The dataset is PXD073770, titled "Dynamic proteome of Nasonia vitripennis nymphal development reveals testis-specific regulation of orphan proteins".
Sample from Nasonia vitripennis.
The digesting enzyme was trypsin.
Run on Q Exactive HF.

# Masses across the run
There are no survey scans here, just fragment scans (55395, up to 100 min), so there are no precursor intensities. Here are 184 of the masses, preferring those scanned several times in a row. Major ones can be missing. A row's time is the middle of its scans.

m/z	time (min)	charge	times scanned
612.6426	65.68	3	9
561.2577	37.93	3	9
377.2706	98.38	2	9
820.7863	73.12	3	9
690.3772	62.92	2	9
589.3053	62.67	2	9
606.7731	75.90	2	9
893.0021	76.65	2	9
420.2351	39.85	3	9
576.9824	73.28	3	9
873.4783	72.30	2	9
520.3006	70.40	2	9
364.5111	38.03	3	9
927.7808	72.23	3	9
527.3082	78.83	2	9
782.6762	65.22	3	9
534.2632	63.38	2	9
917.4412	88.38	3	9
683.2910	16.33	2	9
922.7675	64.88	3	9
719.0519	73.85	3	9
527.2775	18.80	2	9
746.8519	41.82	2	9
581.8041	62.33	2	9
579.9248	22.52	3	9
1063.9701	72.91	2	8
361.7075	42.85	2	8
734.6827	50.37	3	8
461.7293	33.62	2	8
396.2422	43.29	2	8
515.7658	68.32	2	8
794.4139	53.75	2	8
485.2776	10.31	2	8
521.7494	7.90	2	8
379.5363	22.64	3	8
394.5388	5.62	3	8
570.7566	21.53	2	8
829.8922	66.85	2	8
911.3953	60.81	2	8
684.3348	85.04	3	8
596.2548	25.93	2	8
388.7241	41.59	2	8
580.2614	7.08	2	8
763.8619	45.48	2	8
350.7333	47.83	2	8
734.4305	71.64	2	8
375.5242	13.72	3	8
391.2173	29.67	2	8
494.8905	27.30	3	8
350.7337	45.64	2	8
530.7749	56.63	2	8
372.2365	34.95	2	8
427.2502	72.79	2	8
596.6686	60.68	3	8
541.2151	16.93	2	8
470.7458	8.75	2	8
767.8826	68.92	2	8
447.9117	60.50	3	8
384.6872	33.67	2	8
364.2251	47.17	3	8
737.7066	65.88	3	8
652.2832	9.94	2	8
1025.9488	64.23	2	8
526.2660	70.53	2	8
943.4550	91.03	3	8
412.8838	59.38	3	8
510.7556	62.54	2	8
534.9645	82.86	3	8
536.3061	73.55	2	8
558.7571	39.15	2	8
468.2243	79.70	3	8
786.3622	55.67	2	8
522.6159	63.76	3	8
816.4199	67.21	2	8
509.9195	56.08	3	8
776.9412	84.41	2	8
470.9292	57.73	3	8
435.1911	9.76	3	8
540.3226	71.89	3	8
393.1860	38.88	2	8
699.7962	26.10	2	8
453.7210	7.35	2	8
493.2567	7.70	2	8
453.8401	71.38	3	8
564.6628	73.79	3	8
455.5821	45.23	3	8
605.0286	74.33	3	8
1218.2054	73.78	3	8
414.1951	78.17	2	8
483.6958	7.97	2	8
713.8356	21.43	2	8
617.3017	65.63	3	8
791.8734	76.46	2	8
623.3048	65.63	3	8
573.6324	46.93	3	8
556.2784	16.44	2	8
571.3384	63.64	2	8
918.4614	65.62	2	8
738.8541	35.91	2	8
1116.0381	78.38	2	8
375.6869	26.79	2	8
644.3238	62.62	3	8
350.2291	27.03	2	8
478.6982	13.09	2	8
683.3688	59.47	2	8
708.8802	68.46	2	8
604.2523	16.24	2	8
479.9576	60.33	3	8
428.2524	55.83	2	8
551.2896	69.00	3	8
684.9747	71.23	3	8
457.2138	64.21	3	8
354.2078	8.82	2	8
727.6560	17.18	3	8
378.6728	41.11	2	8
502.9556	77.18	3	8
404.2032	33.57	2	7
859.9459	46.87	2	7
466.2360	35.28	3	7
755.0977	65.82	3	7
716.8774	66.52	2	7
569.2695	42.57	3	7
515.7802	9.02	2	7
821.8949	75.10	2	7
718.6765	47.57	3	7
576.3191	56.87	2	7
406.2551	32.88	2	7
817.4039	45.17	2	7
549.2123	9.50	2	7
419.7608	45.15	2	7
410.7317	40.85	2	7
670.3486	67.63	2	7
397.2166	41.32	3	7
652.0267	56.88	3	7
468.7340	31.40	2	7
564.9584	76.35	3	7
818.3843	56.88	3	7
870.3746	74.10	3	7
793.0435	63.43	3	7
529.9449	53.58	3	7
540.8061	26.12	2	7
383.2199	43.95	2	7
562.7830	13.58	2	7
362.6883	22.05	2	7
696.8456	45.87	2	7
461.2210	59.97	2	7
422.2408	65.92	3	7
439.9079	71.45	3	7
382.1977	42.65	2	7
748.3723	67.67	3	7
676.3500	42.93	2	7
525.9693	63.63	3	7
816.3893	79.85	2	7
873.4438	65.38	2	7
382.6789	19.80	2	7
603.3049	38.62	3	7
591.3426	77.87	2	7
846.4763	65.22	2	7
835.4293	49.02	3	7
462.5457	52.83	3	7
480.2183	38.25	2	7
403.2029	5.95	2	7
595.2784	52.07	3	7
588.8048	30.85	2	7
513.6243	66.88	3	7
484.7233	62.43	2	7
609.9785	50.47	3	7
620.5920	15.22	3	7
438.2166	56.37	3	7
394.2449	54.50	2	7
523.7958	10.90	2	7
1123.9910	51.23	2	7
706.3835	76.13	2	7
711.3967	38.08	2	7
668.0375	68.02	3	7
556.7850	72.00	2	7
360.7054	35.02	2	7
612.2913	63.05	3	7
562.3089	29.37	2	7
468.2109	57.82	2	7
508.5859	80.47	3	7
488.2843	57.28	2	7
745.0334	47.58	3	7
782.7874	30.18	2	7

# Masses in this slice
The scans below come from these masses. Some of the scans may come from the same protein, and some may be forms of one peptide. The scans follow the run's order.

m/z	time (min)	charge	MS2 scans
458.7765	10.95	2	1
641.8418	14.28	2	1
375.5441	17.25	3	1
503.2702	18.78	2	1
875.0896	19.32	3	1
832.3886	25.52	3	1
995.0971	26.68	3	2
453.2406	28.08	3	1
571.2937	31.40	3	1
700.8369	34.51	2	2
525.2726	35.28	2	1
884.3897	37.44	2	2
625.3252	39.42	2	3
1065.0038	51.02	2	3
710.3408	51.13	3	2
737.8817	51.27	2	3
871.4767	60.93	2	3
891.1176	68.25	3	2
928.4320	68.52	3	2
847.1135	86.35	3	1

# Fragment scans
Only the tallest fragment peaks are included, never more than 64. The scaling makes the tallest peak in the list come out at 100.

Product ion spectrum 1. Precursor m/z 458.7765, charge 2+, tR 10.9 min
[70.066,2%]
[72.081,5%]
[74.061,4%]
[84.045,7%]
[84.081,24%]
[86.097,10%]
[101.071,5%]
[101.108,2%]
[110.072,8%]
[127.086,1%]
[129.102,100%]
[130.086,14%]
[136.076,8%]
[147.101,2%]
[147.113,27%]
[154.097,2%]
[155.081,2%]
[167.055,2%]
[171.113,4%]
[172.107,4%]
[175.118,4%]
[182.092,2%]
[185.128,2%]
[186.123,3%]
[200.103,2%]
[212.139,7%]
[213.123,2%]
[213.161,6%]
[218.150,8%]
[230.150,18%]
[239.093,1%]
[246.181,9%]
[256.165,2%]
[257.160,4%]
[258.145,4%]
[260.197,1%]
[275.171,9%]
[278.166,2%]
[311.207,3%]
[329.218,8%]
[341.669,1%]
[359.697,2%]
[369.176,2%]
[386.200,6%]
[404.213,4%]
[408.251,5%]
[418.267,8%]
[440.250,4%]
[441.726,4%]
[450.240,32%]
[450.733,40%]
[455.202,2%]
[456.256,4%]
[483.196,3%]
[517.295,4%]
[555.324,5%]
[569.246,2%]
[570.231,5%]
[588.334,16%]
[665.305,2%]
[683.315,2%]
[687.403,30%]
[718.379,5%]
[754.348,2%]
Interpreted peaks:
y1 147.113
y2 275.171
y3 404.213
y4 517.295
y5 588.334
y6 687.403
y7 2+ 408.251
b2 230.150
b3 329.218
y1-H2O 129.102
y1-NH3 130.086
y2-H2O 257.160
y2-NH3 258.145
y3-H2O 386.200
b2-H2O 212.139
b2-NH3 213.123
b3-H2O 311.207
a1 74.061
V immonium 72.081
E-H2O immonium 84.045
K-NH3 immonium 84.081
L/I immonium 86.097
Q immonium 101.071
K immonium 101.108
Sequences that fit:
#1 TKVAIEQK [99%]
Protein: MD-2-related lipid-recognition domain-containing protein (100120887, A0A7M7G358)

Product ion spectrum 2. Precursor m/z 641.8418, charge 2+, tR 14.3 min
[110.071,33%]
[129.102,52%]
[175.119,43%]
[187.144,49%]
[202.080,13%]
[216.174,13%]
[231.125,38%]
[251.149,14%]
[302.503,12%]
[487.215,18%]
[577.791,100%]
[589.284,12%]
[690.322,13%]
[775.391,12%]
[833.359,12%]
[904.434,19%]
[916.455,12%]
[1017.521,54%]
Interpreted peaks:
y1 175.119
y6 775.391
y7 904.434
y8 1017.521
y9 2+ 577.791
HL internal 251.149
H immonium 110.071
Sequences that fit:
#1 KHLEEETLQR [99%]
Protein: Lamin Dm0 (100122279, A0A7M7GAW3)

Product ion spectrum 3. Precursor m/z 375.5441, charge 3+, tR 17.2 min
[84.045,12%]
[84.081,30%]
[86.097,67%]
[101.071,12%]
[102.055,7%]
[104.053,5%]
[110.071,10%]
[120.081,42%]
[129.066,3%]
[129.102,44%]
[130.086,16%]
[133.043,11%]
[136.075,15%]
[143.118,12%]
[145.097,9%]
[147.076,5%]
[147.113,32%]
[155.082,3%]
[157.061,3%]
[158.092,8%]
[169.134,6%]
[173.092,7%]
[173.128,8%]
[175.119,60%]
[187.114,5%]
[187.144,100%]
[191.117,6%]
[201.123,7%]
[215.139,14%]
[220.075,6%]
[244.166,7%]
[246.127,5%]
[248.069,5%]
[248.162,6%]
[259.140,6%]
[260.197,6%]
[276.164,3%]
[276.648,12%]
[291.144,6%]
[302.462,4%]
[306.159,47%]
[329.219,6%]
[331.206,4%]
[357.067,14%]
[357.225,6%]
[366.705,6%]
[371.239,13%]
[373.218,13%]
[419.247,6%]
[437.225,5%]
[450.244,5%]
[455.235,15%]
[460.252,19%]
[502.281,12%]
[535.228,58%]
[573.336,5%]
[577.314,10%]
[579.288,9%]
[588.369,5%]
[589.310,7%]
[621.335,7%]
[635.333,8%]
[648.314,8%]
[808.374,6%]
Interpreted peaks:
y1 175.119
y2 276.164
y3 373.218
y3 2+ 187.114
y4 460.252
y5 573.336
b5 455.235
b6 2+ 276.648
y1-NH3 158.092
y2-NH3 259.140
b5-H2O 437.225
L/I immonium 86.097
Sequences that fit:
#1 GRPGSPLSPTR [99%]
Protein: Lamin Dm0 (100122279, A0A7M7GAW3)

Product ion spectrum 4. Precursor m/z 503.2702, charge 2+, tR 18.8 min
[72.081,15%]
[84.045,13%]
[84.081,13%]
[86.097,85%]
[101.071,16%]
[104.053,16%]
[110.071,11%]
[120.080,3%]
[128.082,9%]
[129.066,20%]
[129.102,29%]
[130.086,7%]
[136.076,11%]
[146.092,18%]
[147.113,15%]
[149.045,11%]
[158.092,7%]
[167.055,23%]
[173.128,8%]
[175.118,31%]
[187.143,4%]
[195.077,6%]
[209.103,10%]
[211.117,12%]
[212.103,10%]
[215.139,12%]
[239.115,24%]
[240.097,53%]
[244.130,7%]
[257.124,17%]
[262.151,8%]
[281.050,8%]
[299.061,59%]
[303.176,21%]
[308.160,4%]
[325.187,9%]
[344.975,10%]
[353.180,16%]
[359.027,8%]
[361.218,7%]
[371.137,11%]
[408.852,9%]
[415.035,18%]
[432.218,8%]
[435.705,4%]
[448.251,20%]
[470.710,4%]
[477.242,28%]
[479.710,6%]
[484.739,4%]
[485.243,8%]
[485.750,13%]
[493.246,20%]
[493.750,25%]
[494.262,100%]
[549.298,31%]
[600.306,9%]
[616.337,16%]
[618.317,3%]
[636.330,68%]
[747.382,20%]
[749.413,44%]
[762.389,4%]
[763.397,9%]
Interpreted peaks:
y1 175.118
y2 262.151
y3 361.218
y4 448.251
y5 549.298
y6 636.330
y7 749.413
b2 257.124
y1-NH3 158.092
y6-H2O 618.317
b2-H2O 239.115
b2-NH3 240.097
b3-NH3 353.180
a1 101.071
precursor-H2O 2+ 494.262
V immonium 72.081
Q-NH3 immonium 84.045
L/I immonium 86.097
Sequences that fit:
#1 QQLSTSVSR [99%]
Protein: Lamin Dm0 (100122279, A0A7M7GAW3)

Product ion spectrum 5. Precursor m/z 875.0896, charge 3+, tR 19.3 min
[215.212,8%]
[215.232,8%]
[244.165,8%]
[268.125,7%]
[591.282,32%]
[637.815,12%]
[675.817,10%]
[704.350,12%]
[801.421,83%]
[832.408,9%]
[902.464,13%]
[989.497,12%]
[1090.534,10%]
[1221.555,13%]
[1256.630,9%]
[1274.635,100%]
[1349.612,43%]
Interpreted peaks:
y6 591.282
y8 801.421
y9 902.464
y10 989.497
y11 1090.534
y13 1274.635
y13 2+ 637.815
b8 704.350
b9 832.408
b13 1221.555
b14 1349.612
y13-H2O 1256.630
Sequences that fit:
#1 KAASSTSAQSSSQQPSTSTPIGGNTSR [90%]
Protein: Lamin Dm0 (100122279, A0A7M7GAW3)

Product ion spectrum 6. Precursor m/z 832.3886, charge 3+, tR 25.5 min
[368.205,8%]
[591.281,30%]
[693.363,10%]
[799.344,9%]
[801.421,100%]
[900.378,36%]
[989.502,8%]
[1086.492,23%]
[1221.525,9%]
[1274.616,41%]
Relative to scan 5, the neutral mass is about 128.10 Da lighter. The peaks in common include that scan's y6, y8, y10 and y13. Shifted by that mass: that scan's b14 to 1221.525 (b13 here).
Interpreted peaks:
y6 591.281
y8 801.421
y10 989.502
y13 1274.616
b13 1221.525
Sequences that fit:
#1 AASSTSAQSSSQQPSTSTPIGGNTSR [60%]
Protein: Lamin Dm0 (100122279, A0A7M7GAW3), if the peptide is right

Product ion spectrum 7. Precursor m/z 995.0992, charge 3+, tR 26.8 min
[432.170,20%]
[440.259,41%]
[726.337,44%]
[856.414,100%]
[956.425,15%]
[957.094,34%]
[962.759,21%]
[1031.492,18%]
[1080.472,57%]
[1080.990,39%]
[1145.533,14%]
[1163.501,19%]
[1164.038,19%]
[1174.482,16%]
Interpreted peaks: no ion series assigned
Sequences that fit: none found

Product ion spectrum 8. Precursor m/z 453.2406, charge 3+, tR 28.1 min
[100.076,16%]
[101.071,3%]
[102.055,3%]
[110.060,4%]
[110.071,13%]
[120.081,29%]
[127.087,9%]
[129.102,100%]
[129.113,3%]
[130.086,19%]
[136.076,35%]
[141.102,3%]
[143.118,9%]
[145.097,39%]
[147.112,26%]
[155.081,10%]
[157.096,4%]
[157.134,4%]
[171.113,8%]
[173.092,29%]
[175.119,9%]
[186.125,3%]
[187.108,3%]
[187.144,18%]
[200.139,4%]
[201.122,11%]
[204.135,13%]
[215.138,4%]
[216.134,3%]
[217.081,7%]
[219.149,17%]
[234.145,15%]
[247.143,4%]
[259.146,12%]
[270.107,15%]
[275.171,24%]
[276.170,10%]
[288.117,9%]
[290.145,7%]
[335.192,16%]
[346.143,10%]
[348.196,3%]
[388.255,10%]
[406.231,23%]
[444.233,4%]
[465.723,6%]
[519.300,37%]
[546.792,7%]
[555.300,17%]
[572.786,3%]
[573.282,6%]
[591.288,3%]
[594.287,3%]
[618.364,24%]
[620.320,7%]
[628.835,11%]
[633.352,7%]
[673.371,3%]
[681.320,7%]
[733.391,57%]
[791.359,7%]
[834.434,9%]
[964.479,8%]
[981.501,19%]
Interpreted peaks: no ion series assigned
Sequences that fit: none found

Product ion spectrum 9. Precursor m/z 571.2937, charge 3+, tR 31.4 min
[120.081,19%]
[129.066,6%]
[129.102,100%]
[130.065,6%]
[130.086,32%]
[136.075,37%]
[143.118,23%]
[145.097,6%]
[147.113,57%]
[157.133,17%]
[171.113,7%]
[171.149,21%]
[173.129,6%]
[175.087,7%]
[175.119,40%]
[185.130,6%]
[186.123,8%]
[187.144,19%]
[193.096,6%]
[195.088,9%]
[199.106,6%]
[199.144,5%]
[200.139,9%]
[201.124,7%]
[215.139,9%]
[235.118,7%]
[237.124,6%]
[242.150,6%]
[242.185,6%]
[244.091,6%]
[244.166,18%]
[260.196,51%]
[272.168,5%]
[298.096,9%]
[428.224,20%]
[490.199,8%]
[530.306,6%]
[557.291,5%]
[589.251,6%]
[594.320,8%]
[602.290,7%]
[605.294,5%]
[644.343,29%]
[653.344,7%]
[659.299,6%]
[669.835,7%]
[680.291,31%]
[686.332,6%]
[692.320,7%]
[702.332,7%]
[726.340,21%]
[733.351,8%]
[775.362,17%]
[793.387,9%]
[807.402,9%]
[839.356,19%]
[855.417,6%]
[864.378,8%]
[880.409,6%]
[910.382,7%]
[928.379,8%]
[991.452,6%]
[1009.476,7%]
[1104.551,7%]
Interpreted peaks: no ion series assigned
Sequences that fit: no reliable match

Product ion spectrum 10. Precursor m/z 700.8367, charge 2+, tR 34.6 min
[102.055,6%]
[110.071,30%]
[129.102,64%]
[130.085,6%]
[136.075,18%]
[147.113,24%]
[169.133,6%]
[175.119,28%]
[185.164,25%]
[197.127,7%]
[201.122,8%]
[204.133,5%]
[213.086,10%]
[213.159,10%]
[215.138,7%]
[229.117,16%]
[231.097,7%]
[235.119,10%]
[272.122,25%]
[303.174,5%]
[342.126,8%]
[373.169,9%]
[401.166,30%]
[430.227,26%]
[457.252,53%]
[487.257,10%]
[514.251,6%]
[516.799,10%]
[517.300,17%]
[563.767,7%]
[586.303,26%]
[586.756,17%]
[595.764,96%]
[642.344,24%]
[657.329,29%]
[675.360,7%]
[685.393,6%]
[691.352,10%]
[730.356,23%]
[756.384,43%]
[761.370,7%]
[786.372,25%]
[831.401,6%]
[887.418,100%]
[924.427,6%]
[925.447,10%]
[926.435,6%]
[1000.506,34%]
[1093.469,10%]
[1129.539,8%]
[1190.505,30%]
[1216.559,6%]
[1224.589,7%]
Interpreted peaks:
y1 175.119
y4 457.252
y5 586.303
y6 657.329
y7 786.372
y8 887.418
y9 1000.506
y10 1129.539
b3 272.122
b4 401.166
b5 514.251
a4 373.169
E immonium 102.055
Sequences that fit:
#1 GDVEITEAEPQGR [99%]
Protein: Lamin Dm0 (100122279, A0A7M7GAW3)

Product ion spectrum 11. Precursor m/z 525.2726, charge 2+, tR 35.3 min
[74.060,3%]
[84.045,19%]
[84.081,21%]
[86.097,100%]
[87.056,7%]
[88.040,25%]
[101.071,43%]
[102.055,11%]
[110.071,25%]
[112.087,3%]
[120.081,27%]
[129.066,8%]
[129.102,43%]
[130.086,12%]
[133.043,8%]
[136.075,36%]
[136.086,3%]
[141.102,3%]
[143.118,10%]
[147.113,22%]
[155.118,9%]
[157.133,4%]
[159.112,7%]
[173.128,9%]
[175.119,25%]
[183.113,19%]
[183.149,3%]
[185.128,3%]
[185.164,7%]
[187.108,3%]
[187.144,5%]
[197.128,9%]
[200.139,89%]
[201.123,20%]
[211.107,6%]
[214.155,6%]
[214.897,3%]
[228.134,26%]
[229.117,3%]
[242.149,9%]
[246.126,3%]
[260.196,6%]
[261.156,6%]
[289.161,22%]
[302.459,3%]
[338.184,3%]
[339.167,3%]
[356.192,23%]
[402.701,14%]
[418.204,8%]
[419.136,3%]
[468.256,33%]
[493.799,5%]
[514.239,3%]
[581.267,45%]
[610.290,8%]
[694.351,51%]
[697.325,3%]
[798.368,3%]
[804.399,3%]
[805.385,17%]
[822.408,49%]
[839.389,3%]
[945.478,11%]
Interpreted peaks:
y1 175.119
y2 289.161
y3 418.204
y4 581.267
y5 694.351
y6 822.408
b2 228.134
b3 356.192
y6-H2O 804.399
y6-NH3 805.385
y6-H2O 2+ 402.701
b2-NH3 211.107
b3-H2O 338.184
b3-NH3 339.167
a1 87.056
a2 200.139
LQ-CO internal 214.155
LQ internal 242.149
E-H2O immonium 84.045
L/I immonium 86.097
Q immonium 101.071
E immonium 102.055
R-NH3 immonium 112.087
Y immonium 136.075
Sequences that fit:
#1 NLQIYENR [99%]
Protein: Lamin Dm0 (100122279, A0A7M7GAW3)

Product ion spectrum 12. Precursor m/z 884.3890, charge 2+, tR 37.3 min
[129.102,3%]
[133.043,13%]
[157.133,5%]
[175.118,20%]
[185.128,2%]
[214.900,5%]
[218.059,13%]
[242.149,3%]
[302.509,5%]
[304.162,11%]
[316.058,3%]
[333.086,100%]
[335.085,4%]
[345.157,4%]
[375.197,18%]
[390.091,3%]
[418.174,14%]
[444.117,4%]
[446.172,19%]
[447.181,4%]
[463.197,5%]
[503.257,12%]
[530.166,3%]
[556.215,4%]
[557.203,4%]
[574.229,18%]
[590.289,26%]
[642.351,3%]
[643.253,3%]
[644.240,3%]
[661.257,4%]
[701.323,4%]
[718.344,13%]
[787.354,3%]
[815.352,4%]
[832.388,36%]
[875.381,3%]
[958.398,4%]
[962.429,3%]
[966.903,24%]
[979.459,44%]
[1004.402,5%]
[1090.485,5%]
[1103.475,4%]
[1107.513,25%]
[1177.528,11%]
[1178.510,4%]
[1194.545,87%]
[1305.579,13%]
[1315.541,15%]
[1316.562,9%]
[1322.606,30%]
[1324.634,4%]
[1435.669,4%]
Interpreted peaks:
y1 175.118
y2 304.162
y3 375.197
y4 503.257
y5 590.289
y6 718.344
y7 832.388
y8 979.459
y9 1107.513
y10 1194.545
y11 1322.606
b2 218.059
b3 333.086
b4 446.172
b5 574.229
b6 661.257
y6-NH3 701.323
y7-NH3 815.352
y8-NH3 962.429
y9-NH3 1090.485
y10-NH3 1177.528
y11-NH3 1305.579
b5-H2O 556.215
b5-NH3 557.203
b6-H2O 643.253
b6-NH3 644.240
a1 133.043
a4 418.174
precursor-H2O 2+ 875.381
LQ internal 242.149
Sequences that fit:
#1 C(+57.02)GDLQSQFNQSQAER [99%]
Protein: Lamin Dm0 (100122279, A0A7M7GAW3)
Likely also present: AIC(+57.02)SC(+57.02)EPGYEGNPDVGC(+57.02)HSVEC(+57.02)R, 3+, precursor 885.02. Ions: b2 185.128, b3 345.157, y6 787.354, y8 1004.402, y9 1103.475, y11 1315.541

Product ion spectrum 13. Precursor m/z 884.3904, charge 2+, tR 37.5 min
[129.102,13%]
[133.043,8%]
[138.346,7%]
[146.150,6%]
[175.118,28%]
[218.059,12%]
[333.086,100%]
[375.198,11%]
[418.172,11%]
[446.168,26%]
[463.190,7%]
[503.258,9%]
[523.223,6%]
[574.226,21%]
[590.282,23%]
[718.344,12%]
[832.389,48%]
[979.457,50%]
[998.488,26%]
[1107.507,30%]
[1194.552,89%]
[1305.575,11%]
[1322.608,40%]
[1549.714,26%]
Same precursor as scan 12 and at about the same time. Shared peaks include scan 12's y4, y5, y6, y7, y8, y9, y10 and y11.
Interpreted peaks:
y1 175.118
y3 375.198
y4 503.258
y5 590.282
y6 718.344
y7 832.389
y8 979.457
y9 1107.507
y10 1194.552
y11 1322.608
b2 218.059
b3 333.086
b4 446.168
b5 574.226
y11-NH3 1305.575
a1 133.043
a4 418.172
Sequences that fit:
#1 C(+57.02)GDLQSQFNQSQAER [99%]
Protein: Lamin Dm0 (100122279, A0A7M7GAW3)

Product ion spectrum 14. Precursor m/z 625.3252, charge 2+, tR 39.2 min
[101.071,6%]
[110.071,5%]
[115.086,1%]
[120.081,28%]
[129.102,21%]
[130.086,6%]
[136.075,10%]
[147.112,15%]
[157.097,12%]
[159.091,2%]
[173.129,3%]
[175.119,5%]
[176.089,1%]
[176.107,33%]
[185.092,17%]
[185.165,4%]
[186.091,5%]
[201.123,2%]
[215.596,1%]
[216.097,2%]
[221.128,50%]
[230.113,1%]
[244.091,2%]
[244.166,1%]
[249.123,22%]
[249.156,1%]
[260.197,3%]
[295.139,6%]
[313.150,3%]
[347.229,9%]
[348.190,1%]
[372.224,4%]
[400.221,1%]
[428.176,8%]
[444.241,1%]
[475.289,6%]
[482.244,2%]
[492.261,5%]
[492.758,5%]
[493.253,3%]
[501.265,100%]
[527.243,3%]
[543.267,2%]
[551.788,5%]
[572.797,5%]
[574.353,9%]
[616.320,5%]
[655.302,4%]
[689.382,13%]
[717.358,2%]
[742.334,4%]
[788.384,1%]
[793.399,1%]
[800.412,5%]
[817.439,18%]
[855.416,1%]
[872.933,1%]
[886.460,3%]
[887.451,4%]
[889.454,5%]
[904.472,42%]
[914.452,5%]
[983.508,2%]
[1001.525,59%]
Interpreted peaks:
y1 147.112
y2 260.197
y3 347.229
y4 475.289
y5 574.353
y6 689.382
y7 817.439
y8 904.472
y9 1001.525
y9 2+ 501.265
y10 2+ 551.788
b2 249.123
y1-H2O 129.102
y1-NH3 130.086
y7-NH3 800.412
y7-H2O 2+ 400.221
y8-H2O 886.460
y8-NH3 887.451
y9-H2O 983.508
y9-H2O 2+ 492.261
a2 221.128
precursor-H2O 2+ 616.320
PS-CO internal 157.097
SL-CO internal 173.129
PS internal 185.092
SL internal 201.123
SQ internal 216.097
QD internal 244.091
PSQ-H2O internal 295.139
PSQ internal 313.150
PSQD internal 428.176
PSQDV internal 527.243
PSQDVQ internal 655.302
Q immonium 101.071
F immonium 120.081
y9-H2O 2+ iso1 492.758
Sequences that fit:
#1 FTPSQDVQSLK [99%]
Protein: MD-2-related lipid-recognition domain-containing protein (100120887, A0A7M7G358)

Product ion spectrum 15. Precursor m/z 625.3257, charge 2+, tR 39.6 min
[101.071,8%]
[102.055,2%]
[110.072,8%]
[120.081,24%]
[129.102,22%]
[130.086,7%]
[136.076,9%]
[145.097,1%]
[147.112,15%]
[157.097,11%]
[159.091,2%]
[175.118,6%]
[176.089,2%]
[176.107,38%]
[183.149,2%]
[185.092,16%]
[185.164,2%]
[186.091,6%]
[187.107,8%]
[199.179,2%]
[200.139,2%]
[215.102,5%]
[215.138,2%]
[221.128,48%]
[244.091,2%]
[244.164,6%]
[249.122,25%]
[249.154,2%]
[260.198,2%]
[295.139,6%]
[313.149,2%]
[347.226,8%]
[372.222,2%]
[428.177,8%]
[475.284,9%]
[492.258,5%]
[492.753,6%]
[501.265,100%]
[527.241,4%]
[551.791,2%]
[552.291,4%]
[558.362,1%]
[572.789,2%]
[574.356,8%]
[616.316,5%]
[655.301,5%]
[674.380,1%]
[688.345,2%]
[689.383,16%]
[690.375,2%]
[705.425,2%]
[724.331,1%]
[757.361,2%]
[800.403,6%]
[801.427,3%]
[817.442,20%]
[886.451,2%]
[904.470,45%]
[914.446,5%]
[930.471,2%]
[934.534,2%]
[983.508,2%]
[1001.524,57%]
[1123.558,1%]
Same precursor as scan 14 and at about the same time. Recurring here: that scan's y4, y5, y6, y7, y8, y9, y9 2+ and y10 2+.
Interpreted peaks:
y1 147.112
y2 260.198
y3 347.226
y4 475.284
y5 574.356
y6 689.383
y7 817.442
y8 904.470
y9 1001.524
y9 2+ 501.265
y10 2+ 551.791
b2 249.122
y1-H2O 129.102
y1-NH3 130.086
y7-NH3 800.403
y8-H2O 886.451
y9-H2O 983.508
y9-H2O 2+ 492.258
y9-NH3 2+ 492.753
b7-H2O 757.361
a2 221.128
precursor-H2O 2+ 616.316
PS-CO internal 157.097
PS internal 185.092
DV-CO internal 187.107
DV internal 215.102
QD internal 244.091
PSQ-H2O internal 295.139
PSQ internal 313.149
PSQD internal 428.177
PSQDV internal 527.241
PSQDVQ internal 655.301
Q immonium 101.071
F immonium 120.081
Sequences that fit:
#1 FTPSQDVQSLK [99%]
Protein: MD-2-related lipid-recognition domain-containing protein (100120887, A0A7M7G358)

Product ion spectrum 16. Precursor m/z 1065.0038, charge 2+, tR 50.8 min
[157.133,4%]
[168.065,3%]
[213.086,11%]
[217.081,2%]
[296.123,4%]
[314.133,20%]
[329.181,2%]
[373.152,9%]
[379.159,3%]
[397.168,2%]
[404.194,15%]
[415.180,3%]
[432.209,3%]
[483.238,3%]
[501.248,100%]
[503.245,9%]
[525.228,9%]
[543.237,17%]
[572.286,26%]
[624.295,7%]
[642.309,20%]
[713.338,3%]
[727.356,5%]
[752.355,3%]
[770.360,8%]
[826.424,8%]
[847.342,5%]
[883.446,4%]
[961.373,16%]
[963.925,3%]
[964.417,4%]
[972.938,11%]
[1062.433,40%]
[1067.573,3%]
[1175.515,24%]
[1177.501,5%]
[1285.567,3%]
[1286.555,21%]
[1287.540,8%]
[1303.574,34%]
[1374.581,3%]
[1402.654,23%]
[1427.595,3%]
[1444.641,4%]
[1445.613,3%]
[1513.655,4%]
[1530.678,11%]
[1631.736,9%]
Interpreted peaks:
y3 404.194
y4 501.248
y5 572.286
y7 847.342
y8 961.373
y9 1062.433
y10 1175.515
y11 1303.574
y12 1402.654
y13 1530.678
y14 1631.736
y17 2+ 972.938
b7 727.356
b8 826.424
b10 1067.573
y4-H2O 483.238
y11-H2O 1285.567
y11-NH3 1286.555
y13-NH3 1513.655
y17-H2O 2+ 963.925
y17-NH3 2+ 964.417
a2 157.133
PD internal 213.086
DT internal 217.081
PDT-H2O internal 296.123
PDT internal 314.133
TQV internal 329.181
PDTT internal 415.180
PDTTQ internal 543.237
PDTTQV internal 642.309
Sequences that fit:
#1 ALPDTTQVQITNC(+57.02)DAPPC(+57.02)K [99%]
Protein: MD-2-related lipid-recognition domain-containing protein (100120887, A0A7M7G358)

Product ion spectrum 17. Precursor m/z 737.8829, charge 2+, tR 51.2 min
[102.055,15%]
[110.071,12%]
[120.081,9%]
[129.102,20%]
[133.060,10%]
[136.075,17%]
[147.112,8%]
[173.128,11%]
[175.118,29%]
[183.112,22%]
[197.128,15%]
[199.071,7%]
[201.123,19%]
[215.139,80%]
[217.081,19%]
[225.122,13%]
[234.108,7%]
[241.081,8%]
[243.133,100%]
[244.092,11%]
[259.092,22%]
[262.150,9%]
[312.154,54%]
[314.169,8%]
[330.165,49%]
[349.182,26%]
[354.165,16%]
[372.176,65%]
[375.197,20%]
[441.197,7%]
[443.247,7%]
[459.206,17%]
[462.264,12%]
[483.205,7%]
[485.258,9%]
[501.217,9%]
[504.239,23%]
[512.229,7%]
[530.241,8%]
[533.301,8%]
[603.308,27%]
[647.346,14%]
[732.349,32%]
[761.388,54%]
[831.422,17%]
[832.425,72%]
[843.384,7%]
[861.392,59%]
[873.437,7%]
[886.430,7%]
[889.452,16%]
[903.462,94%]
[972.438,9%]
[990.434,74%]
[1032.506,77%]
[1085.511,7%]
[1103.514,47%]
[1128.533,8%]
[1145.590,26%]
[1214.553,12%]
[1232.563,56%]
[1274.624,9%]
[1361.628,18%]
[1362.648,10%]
Interpreted peaks:
y1 175.118
y2 262.150
y3 349.182
y4 462.264
y5 533.301
y6 647.346
y7 761.388
y8 832.425
y9 903.462
y10 1032.506
y11 1145.590
y12 1274.624
b2 201.123
b3 330.165
b4 443.247
y9-NH3 886.430
b2-H2O 183.112
b3-H2O 312.154
a2 173.128
LEA internal 314.169
SELE internal 459.206
E immonium 102.055
Sequences that fit:
#1 ISELEAANNALSSR [90%]
Protein: Lamin Dm0 (100122279, A0A7M7GAW3)
Likely also present: IEELEEEVEAER, 2+, precursor 737.85. Ions: b2 243.133, b3 372.176, y3 375.197, b4 485.258, y4 504.239, y5 603.308, y6 732.349, y7 861.392, y8 990.434, y9 1103.514, y10 1232.563

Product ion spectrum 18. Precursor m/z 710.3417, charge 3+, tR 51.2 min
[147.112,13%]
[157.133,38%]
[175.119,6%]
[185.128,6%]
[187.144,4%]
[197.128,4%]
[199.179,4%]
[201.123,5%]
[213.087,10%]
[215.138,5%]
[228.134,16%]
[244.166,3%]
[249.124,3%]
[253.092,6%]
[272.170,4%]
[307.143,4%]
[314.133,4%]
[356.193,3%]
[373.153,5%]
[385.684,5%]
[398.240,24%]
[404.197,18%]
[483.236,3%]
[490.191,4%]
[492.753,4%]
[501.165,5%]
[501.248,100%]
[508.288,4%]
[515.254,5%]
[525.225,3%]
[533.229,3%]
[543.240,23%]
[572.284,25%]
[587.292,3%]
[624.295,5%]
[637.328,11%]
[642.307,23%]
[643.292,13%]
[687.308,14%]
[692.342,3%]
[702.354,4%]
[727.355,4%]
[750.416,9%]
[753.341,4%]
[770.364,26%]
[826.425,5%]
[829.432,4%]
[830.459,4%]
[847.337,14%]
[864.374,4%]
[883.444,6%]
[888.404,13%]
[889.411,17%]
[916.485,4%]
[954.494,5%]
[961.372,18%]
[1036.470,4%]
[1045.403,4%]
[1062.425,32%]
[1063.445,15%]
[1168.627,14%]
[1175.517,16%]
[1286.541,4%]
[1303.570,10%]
Same neutral mass as scan 16, in a different charge state and at about the same time. The peaks in common include scan 16's y3, y4, y5, y7, y8, y9, y10 and y11.
Interpreted peaks:
y1 147.112
y2 307.143
y3 404.197
y4 501.248
y5 572.284
y6 687.308
y7 847.337
y8 961.372
y9 1062.425
y10 1175.517
y11 1303.570
b2 185.128
b7 727.355
b8 826.425
b9 954.494
b11 1168.627
y4-H2O 483.236
y9-NH3 1045.403
y11-NH3 1286.541
y11-H2O 2+ 643.292
a2 157.133
IT-CO internal 187.144
IT-H2O internal 197.128
PD internal 213.087
IT internal 215.138
QV internal 228.134
PDT internal 314.133
QVQ internal 356.193
PDTTQ internal 543.240
PDTTQV internal 642.307
Sequences that fit:
#1 ALPDTTQVQITNC(+57.02)DAPPC(+57.02)K [99%]
Protein: MD-2-related lipid-recognition domain-containing protein (100120887, A0A7M7G358)

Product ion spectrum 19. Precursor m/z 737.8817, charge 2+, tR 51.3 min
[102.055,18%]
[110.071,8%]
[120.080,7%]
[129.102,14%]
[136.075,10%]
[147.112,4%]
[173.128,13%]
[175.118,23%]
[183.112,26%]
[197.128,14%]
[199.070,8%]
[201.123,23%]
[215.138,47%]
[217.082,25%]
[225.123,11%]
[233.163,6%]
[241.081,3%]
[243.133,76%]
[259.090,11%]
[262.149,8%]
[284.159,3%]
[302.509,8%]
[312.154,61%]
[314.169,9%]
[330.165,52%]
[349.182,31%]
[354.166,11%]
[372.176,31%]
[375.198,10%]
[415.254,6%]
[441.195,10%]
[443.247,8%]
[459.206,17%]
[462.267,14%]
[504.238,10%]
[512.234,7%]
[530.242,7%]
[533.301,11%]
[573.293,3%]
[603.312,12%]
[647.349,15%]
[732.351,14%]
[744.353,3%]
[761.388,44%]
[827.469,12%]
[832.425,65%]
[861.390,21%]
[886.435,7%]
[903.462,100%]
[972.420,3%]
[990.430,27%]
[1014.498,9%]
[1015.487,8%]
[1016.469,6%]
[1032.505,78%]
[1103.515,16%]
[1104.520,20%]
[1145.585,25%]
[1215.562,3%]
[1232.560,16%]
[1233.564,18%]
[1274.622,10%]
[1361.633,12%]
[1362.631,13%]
The same precursor as scan 17 and at about the same time. The peaks in common include that scan's y5, y6, y7, y8, y9, y10, y11 and y12.
Interpreted peaks:
y1 175.118
y2 262.149
y3 349.182
y4 462.267
y5 533.301
y6 647.349
y7 761.388
y8 832.425
y9 903.462
y10 1032.505
y11 1145.585
y11 2+ 573.293
y12 1274.622
b2 201.123
b3 330.165
b4 443.247
y9-NH3 886.435
y10-H2O 1014.498
b2-H2O 183.112
b3-H2O 312.154
a2 173.128
a4 415.254
SE-H2O internal 199.070
SE internal 217.082
LEA internal 314.169
SELE internal 459.206
E immonium 102.055
Sequences that fit:
#1 ISELEAANNALSSR [99%]
Protein: Lamin Dm0 (100122279, A0A7M7GAW3)
Likely also present: IEELEEEVEAER, 2+, precursor 737.85. Ions: b2 243.133, b3 372.176, y3 375.198, y4 504.238, y5 603.312, y6 732.351, y7 861.390, y8 990.430, y9 1103.515, y10 1232.560

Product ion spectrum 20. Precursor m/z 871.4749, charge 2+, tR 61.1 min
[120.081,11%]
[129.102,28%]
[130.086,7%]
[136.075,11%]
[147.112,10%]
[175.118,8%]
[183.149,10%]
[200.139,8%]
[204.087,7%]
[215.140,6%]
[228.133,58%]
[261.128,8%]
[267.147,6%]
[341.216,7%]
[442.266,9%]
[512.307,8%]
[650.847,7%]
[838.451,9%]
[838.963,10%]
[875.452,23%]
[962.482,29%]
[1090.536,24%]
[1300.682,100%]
Interpreted peaks:
y1 175.118
y9 875.452
y10 962.482
y11 1090.536
y13 1300.682
y13 2+ 650.847
b2 228.133
b3 341.216
b4 442.266
a2 200.139
IT internal 215.140
Sequences that fit:
#1 LNITPIQSPSVSVSGSR [90%]
Protein: Lamin Dm0 (100122279, A0A7M7GAW3)

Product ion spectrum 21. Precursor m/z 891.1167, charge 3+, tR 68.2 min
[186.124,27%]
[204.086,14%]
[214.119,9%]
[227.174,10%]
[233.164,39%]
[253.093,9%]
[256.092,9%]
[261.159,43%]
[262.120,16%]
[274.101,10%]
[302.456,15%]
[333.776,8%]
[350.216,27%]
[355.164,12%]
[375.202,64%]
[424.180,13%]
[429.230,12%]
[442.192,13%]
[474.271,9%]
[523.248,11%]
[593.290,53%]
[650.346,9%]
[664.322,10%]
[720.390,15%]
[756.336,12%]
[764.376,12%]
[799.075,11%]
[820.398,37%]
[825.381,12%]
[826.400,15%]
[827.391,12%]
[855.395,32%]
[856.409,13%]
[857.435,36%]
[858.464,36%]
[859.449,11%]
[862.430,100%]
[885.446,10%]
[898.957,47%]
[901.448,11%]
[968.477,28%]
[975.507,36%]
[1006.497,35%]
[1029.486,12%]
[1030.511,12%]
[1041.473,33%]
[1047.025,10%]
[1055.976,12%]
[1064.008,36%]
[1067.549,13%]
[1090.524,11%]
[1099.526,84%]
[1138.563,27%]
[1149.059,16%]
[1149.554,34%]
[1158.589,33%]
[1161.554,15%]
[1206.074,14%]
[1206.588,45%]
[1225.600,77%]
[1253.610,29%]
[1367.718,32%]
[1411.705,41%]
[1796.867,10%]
Interpreted peaks:
y7 901.448
y8 1029.486
y11 1367.718
y12 2+ 764.376
y15 1796.867
y15 2+ 898.957
y17 2+ 1006.497
y18 2+ 1064.008
y19 2+ 1099.526
y20 2+ 1149.059
y21 2+ 1206.074
b2 261.159
b3 375.202
b4 474.271
y6-H2O 826.400
y6-NH3 827.391
y19-H2O 2+ 1090.524
b21-H2O 2+ 1158.589
a2 233.164
precursor-NH3 3+ 885.446
y20 2+ iso1 1149.554
Sequences that fit:
#1 IFNVADNTPATC(+57.02)PLKQGTEYIYR [90%]
Protein: MD-2-related lipid-recognition domain-containing protein (100120887, A0A7M7G358)
Likely also present: VIHDNFEIVEGLM(+15.99)TTVHATTATQK, 3+, precursor 891.12. Ions: b3 350.216, y7 720.390, b7 855.395, b8 968.477, b9 1067.549, b11 1253.610

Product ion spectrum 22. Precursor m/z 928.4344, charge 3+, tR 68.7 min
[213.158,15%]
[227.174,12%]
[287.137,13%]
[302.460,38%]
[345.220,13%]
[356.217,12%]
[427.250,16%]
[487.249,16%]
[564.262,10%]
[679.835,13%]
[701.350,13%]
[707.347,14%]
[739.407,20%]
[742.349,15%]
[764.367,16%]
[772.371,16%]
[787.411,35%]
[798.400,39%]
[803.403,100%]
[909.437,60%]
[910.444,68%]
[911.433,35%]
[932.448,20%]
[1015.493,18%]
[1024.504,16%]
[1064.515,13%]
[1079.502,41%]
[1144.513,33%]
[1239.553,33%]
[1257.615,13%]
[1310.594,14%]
Interpreted peaks: no ion series assigned
Sequences that fit: unidentified
Several fragments fit a peptide of similar m/z: AYHEQLSVSEITNAC(+57.02)FEPANQM(+15.99)VK, 3+, precursor 928.10. Ions: b6 742.349, y7 803.403, y8 932.448, y10 1239.553, b11 1257.615, y11 1310.594

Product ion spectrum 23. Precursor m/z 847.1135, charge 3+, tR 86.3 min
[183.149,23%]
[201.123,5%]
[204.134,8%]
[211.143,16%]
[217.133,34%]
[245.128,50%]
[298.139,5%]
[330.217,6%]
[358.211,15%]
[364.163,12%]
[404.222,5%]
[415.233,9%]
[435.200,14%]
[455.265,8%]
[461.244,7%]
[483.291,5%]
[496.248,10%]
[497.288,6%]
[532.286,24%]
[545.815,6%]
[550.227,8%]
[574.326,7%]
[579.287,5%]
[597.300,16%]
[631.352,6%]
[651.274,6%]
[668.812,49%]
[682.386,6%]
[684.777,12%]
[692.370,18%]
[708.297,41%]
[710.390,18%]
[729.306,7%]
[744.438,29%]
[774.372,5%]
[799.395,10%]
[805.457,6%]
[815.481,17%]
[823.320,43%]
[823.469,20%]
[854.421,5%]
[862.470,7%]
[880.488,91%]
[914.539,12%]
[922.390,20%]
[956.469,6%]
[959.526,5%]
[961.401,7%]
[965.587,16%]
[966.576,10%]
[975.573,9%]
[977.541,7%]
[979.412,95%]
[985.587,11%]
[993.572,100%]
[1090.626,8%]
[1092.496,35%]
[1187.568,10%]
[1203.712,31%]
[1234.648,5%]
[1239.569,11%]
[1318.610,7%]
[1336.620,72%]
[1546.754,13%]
Interpreted peaks:
y2 204.134
y3 364.163
y4 435.200
y5 550.227
y6 651.274
y7 708.297
y8 823.320
y9 922.390
y10 979.412
y11 1092.496
y12 1239.569
y13 1336.620
y13 2+ 668.812
y15 1546.754
b5 496.248
b6 597.300
b7 710.390
b8 823.469
b9 880.488
b10 993.572
b10 2+ 497.288
b11 1090.626
b11 2+ 545.815
b12 1203.712
y10-H2O 961.401
y13-H2O 1318.610
b6-H2O 579.287
b7-H2O 692.370
b8-H2O 805.457
b9-H2O 862.470
b10-H2O 975.573
a7 682.386
IP-CO internal 183.149
IP internal 211.143
PF-CO internal 217.133
PF internal 245.128
LPF internal 358.211
PFIG internal 415.233
PLPF internal 455.265
Sequences that fit:
#1 TSVHATILGIPLPFIGVDGTDAC(+57.02)GK [99%]
Protein: MD-2-related lipid-recognition domain-containing protein (100120887, A0A7M7G358)

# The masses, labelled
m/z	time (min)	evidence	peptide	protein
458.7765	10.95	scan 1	TKVAIEQK	MD-2-related lipid-recognition domain-containing protein (A0A7M7G358)
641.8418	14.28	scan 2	KHLEEETLQR	Lamin Dm0 (A0A7M7GAW3)
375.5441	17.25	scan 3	GRPGSPLSPTR	Lamin Dm0 (A0A7M7GAW3)
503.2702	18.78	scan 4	QQLSTSVSR	Lamin Dm0 (A0A7M7GAW3)
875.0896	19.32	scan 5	KAASSTSAQSSSQQPSTSTPIGGNTSR	Lamin Dm0 (A0A7M7GAW3)
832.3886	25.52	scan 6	AASSTSAQSSSQQPSTSTPIGGNTSR (uncertain)	Lamin Dm0 (A0A7M7GAW3), if the peptide is right
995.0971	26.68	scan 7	unassigned	-
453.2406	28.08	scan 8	unassigned	-
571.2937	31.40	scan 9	unassigned	-
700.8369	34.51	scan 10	GDVEITEAEPQGR	Lamin Dm0 (A0A7M7GAW3)
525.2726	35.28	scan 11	NLQIYENR	Lamin Dm0 (A0A7M7GAW3)
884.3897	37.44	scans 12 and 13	C(+57.02)GDLQSQFNQSQAER	Lamin Dm0 (A0A7M7GAW3)
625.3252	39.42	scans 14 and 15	FTPSQDVQSLK	MD-2-related lipid-recognition domain-containing protein (A0A7M7G358)
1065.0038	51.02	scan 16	ALPDTTQVQITNC(+57.02)DAPPC(+57.02)K	MD-2-related lipid-recognition domain-containing protein (A0A7M7G358)
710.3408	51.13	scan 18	ALPDTTQVQITNC(+57.02)DAPPC(+57.02)K	MD-2-related lipid-recognition domain-containing protein (A0A7M7G358)
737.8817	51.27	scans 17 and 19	ISELEAANNALSSR	Lamin Dm0 (A0A7M7GAW3)
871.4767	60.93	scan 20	LNITPIQSPSVSVSGSR	Lamin Dm0 (A0A7M7GAW3)
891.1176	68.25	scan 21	IFNVADNTPATC(+57.02)PLKQGTEYIYR	MD-2-related lipid-recognition domain-containing protein (A0A7M7G358)
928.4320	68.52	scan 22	unassigned	-
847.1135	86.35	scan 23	TSVHATILGIPLPFIGVDGTDAC(+57.02)GK	MD-2-related lipid-recognition domain-containing protein (A0A7M7G358)

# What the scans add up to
- Scans 1, 14, 15, 16, 18, 21 and 23: 5 peptides of MD-2-related lipid-recognition domain-containing protein (100120887, A0A7M7G358). These scans cover residues 31-49 and 54-120 of its 157 residues.
- Scans 2, 3, 4, 5, 10, 11, 12, 13, 17, 19 and 20: 9 peptides of Lamin Dm0 (100122279, A0A7M7GAW3). These scans cover residues 8-45, 153-175, 201-210, 326-339, 407-423, 461-473 and 567-575 of its 603 residues. Scan 6 may belong here too.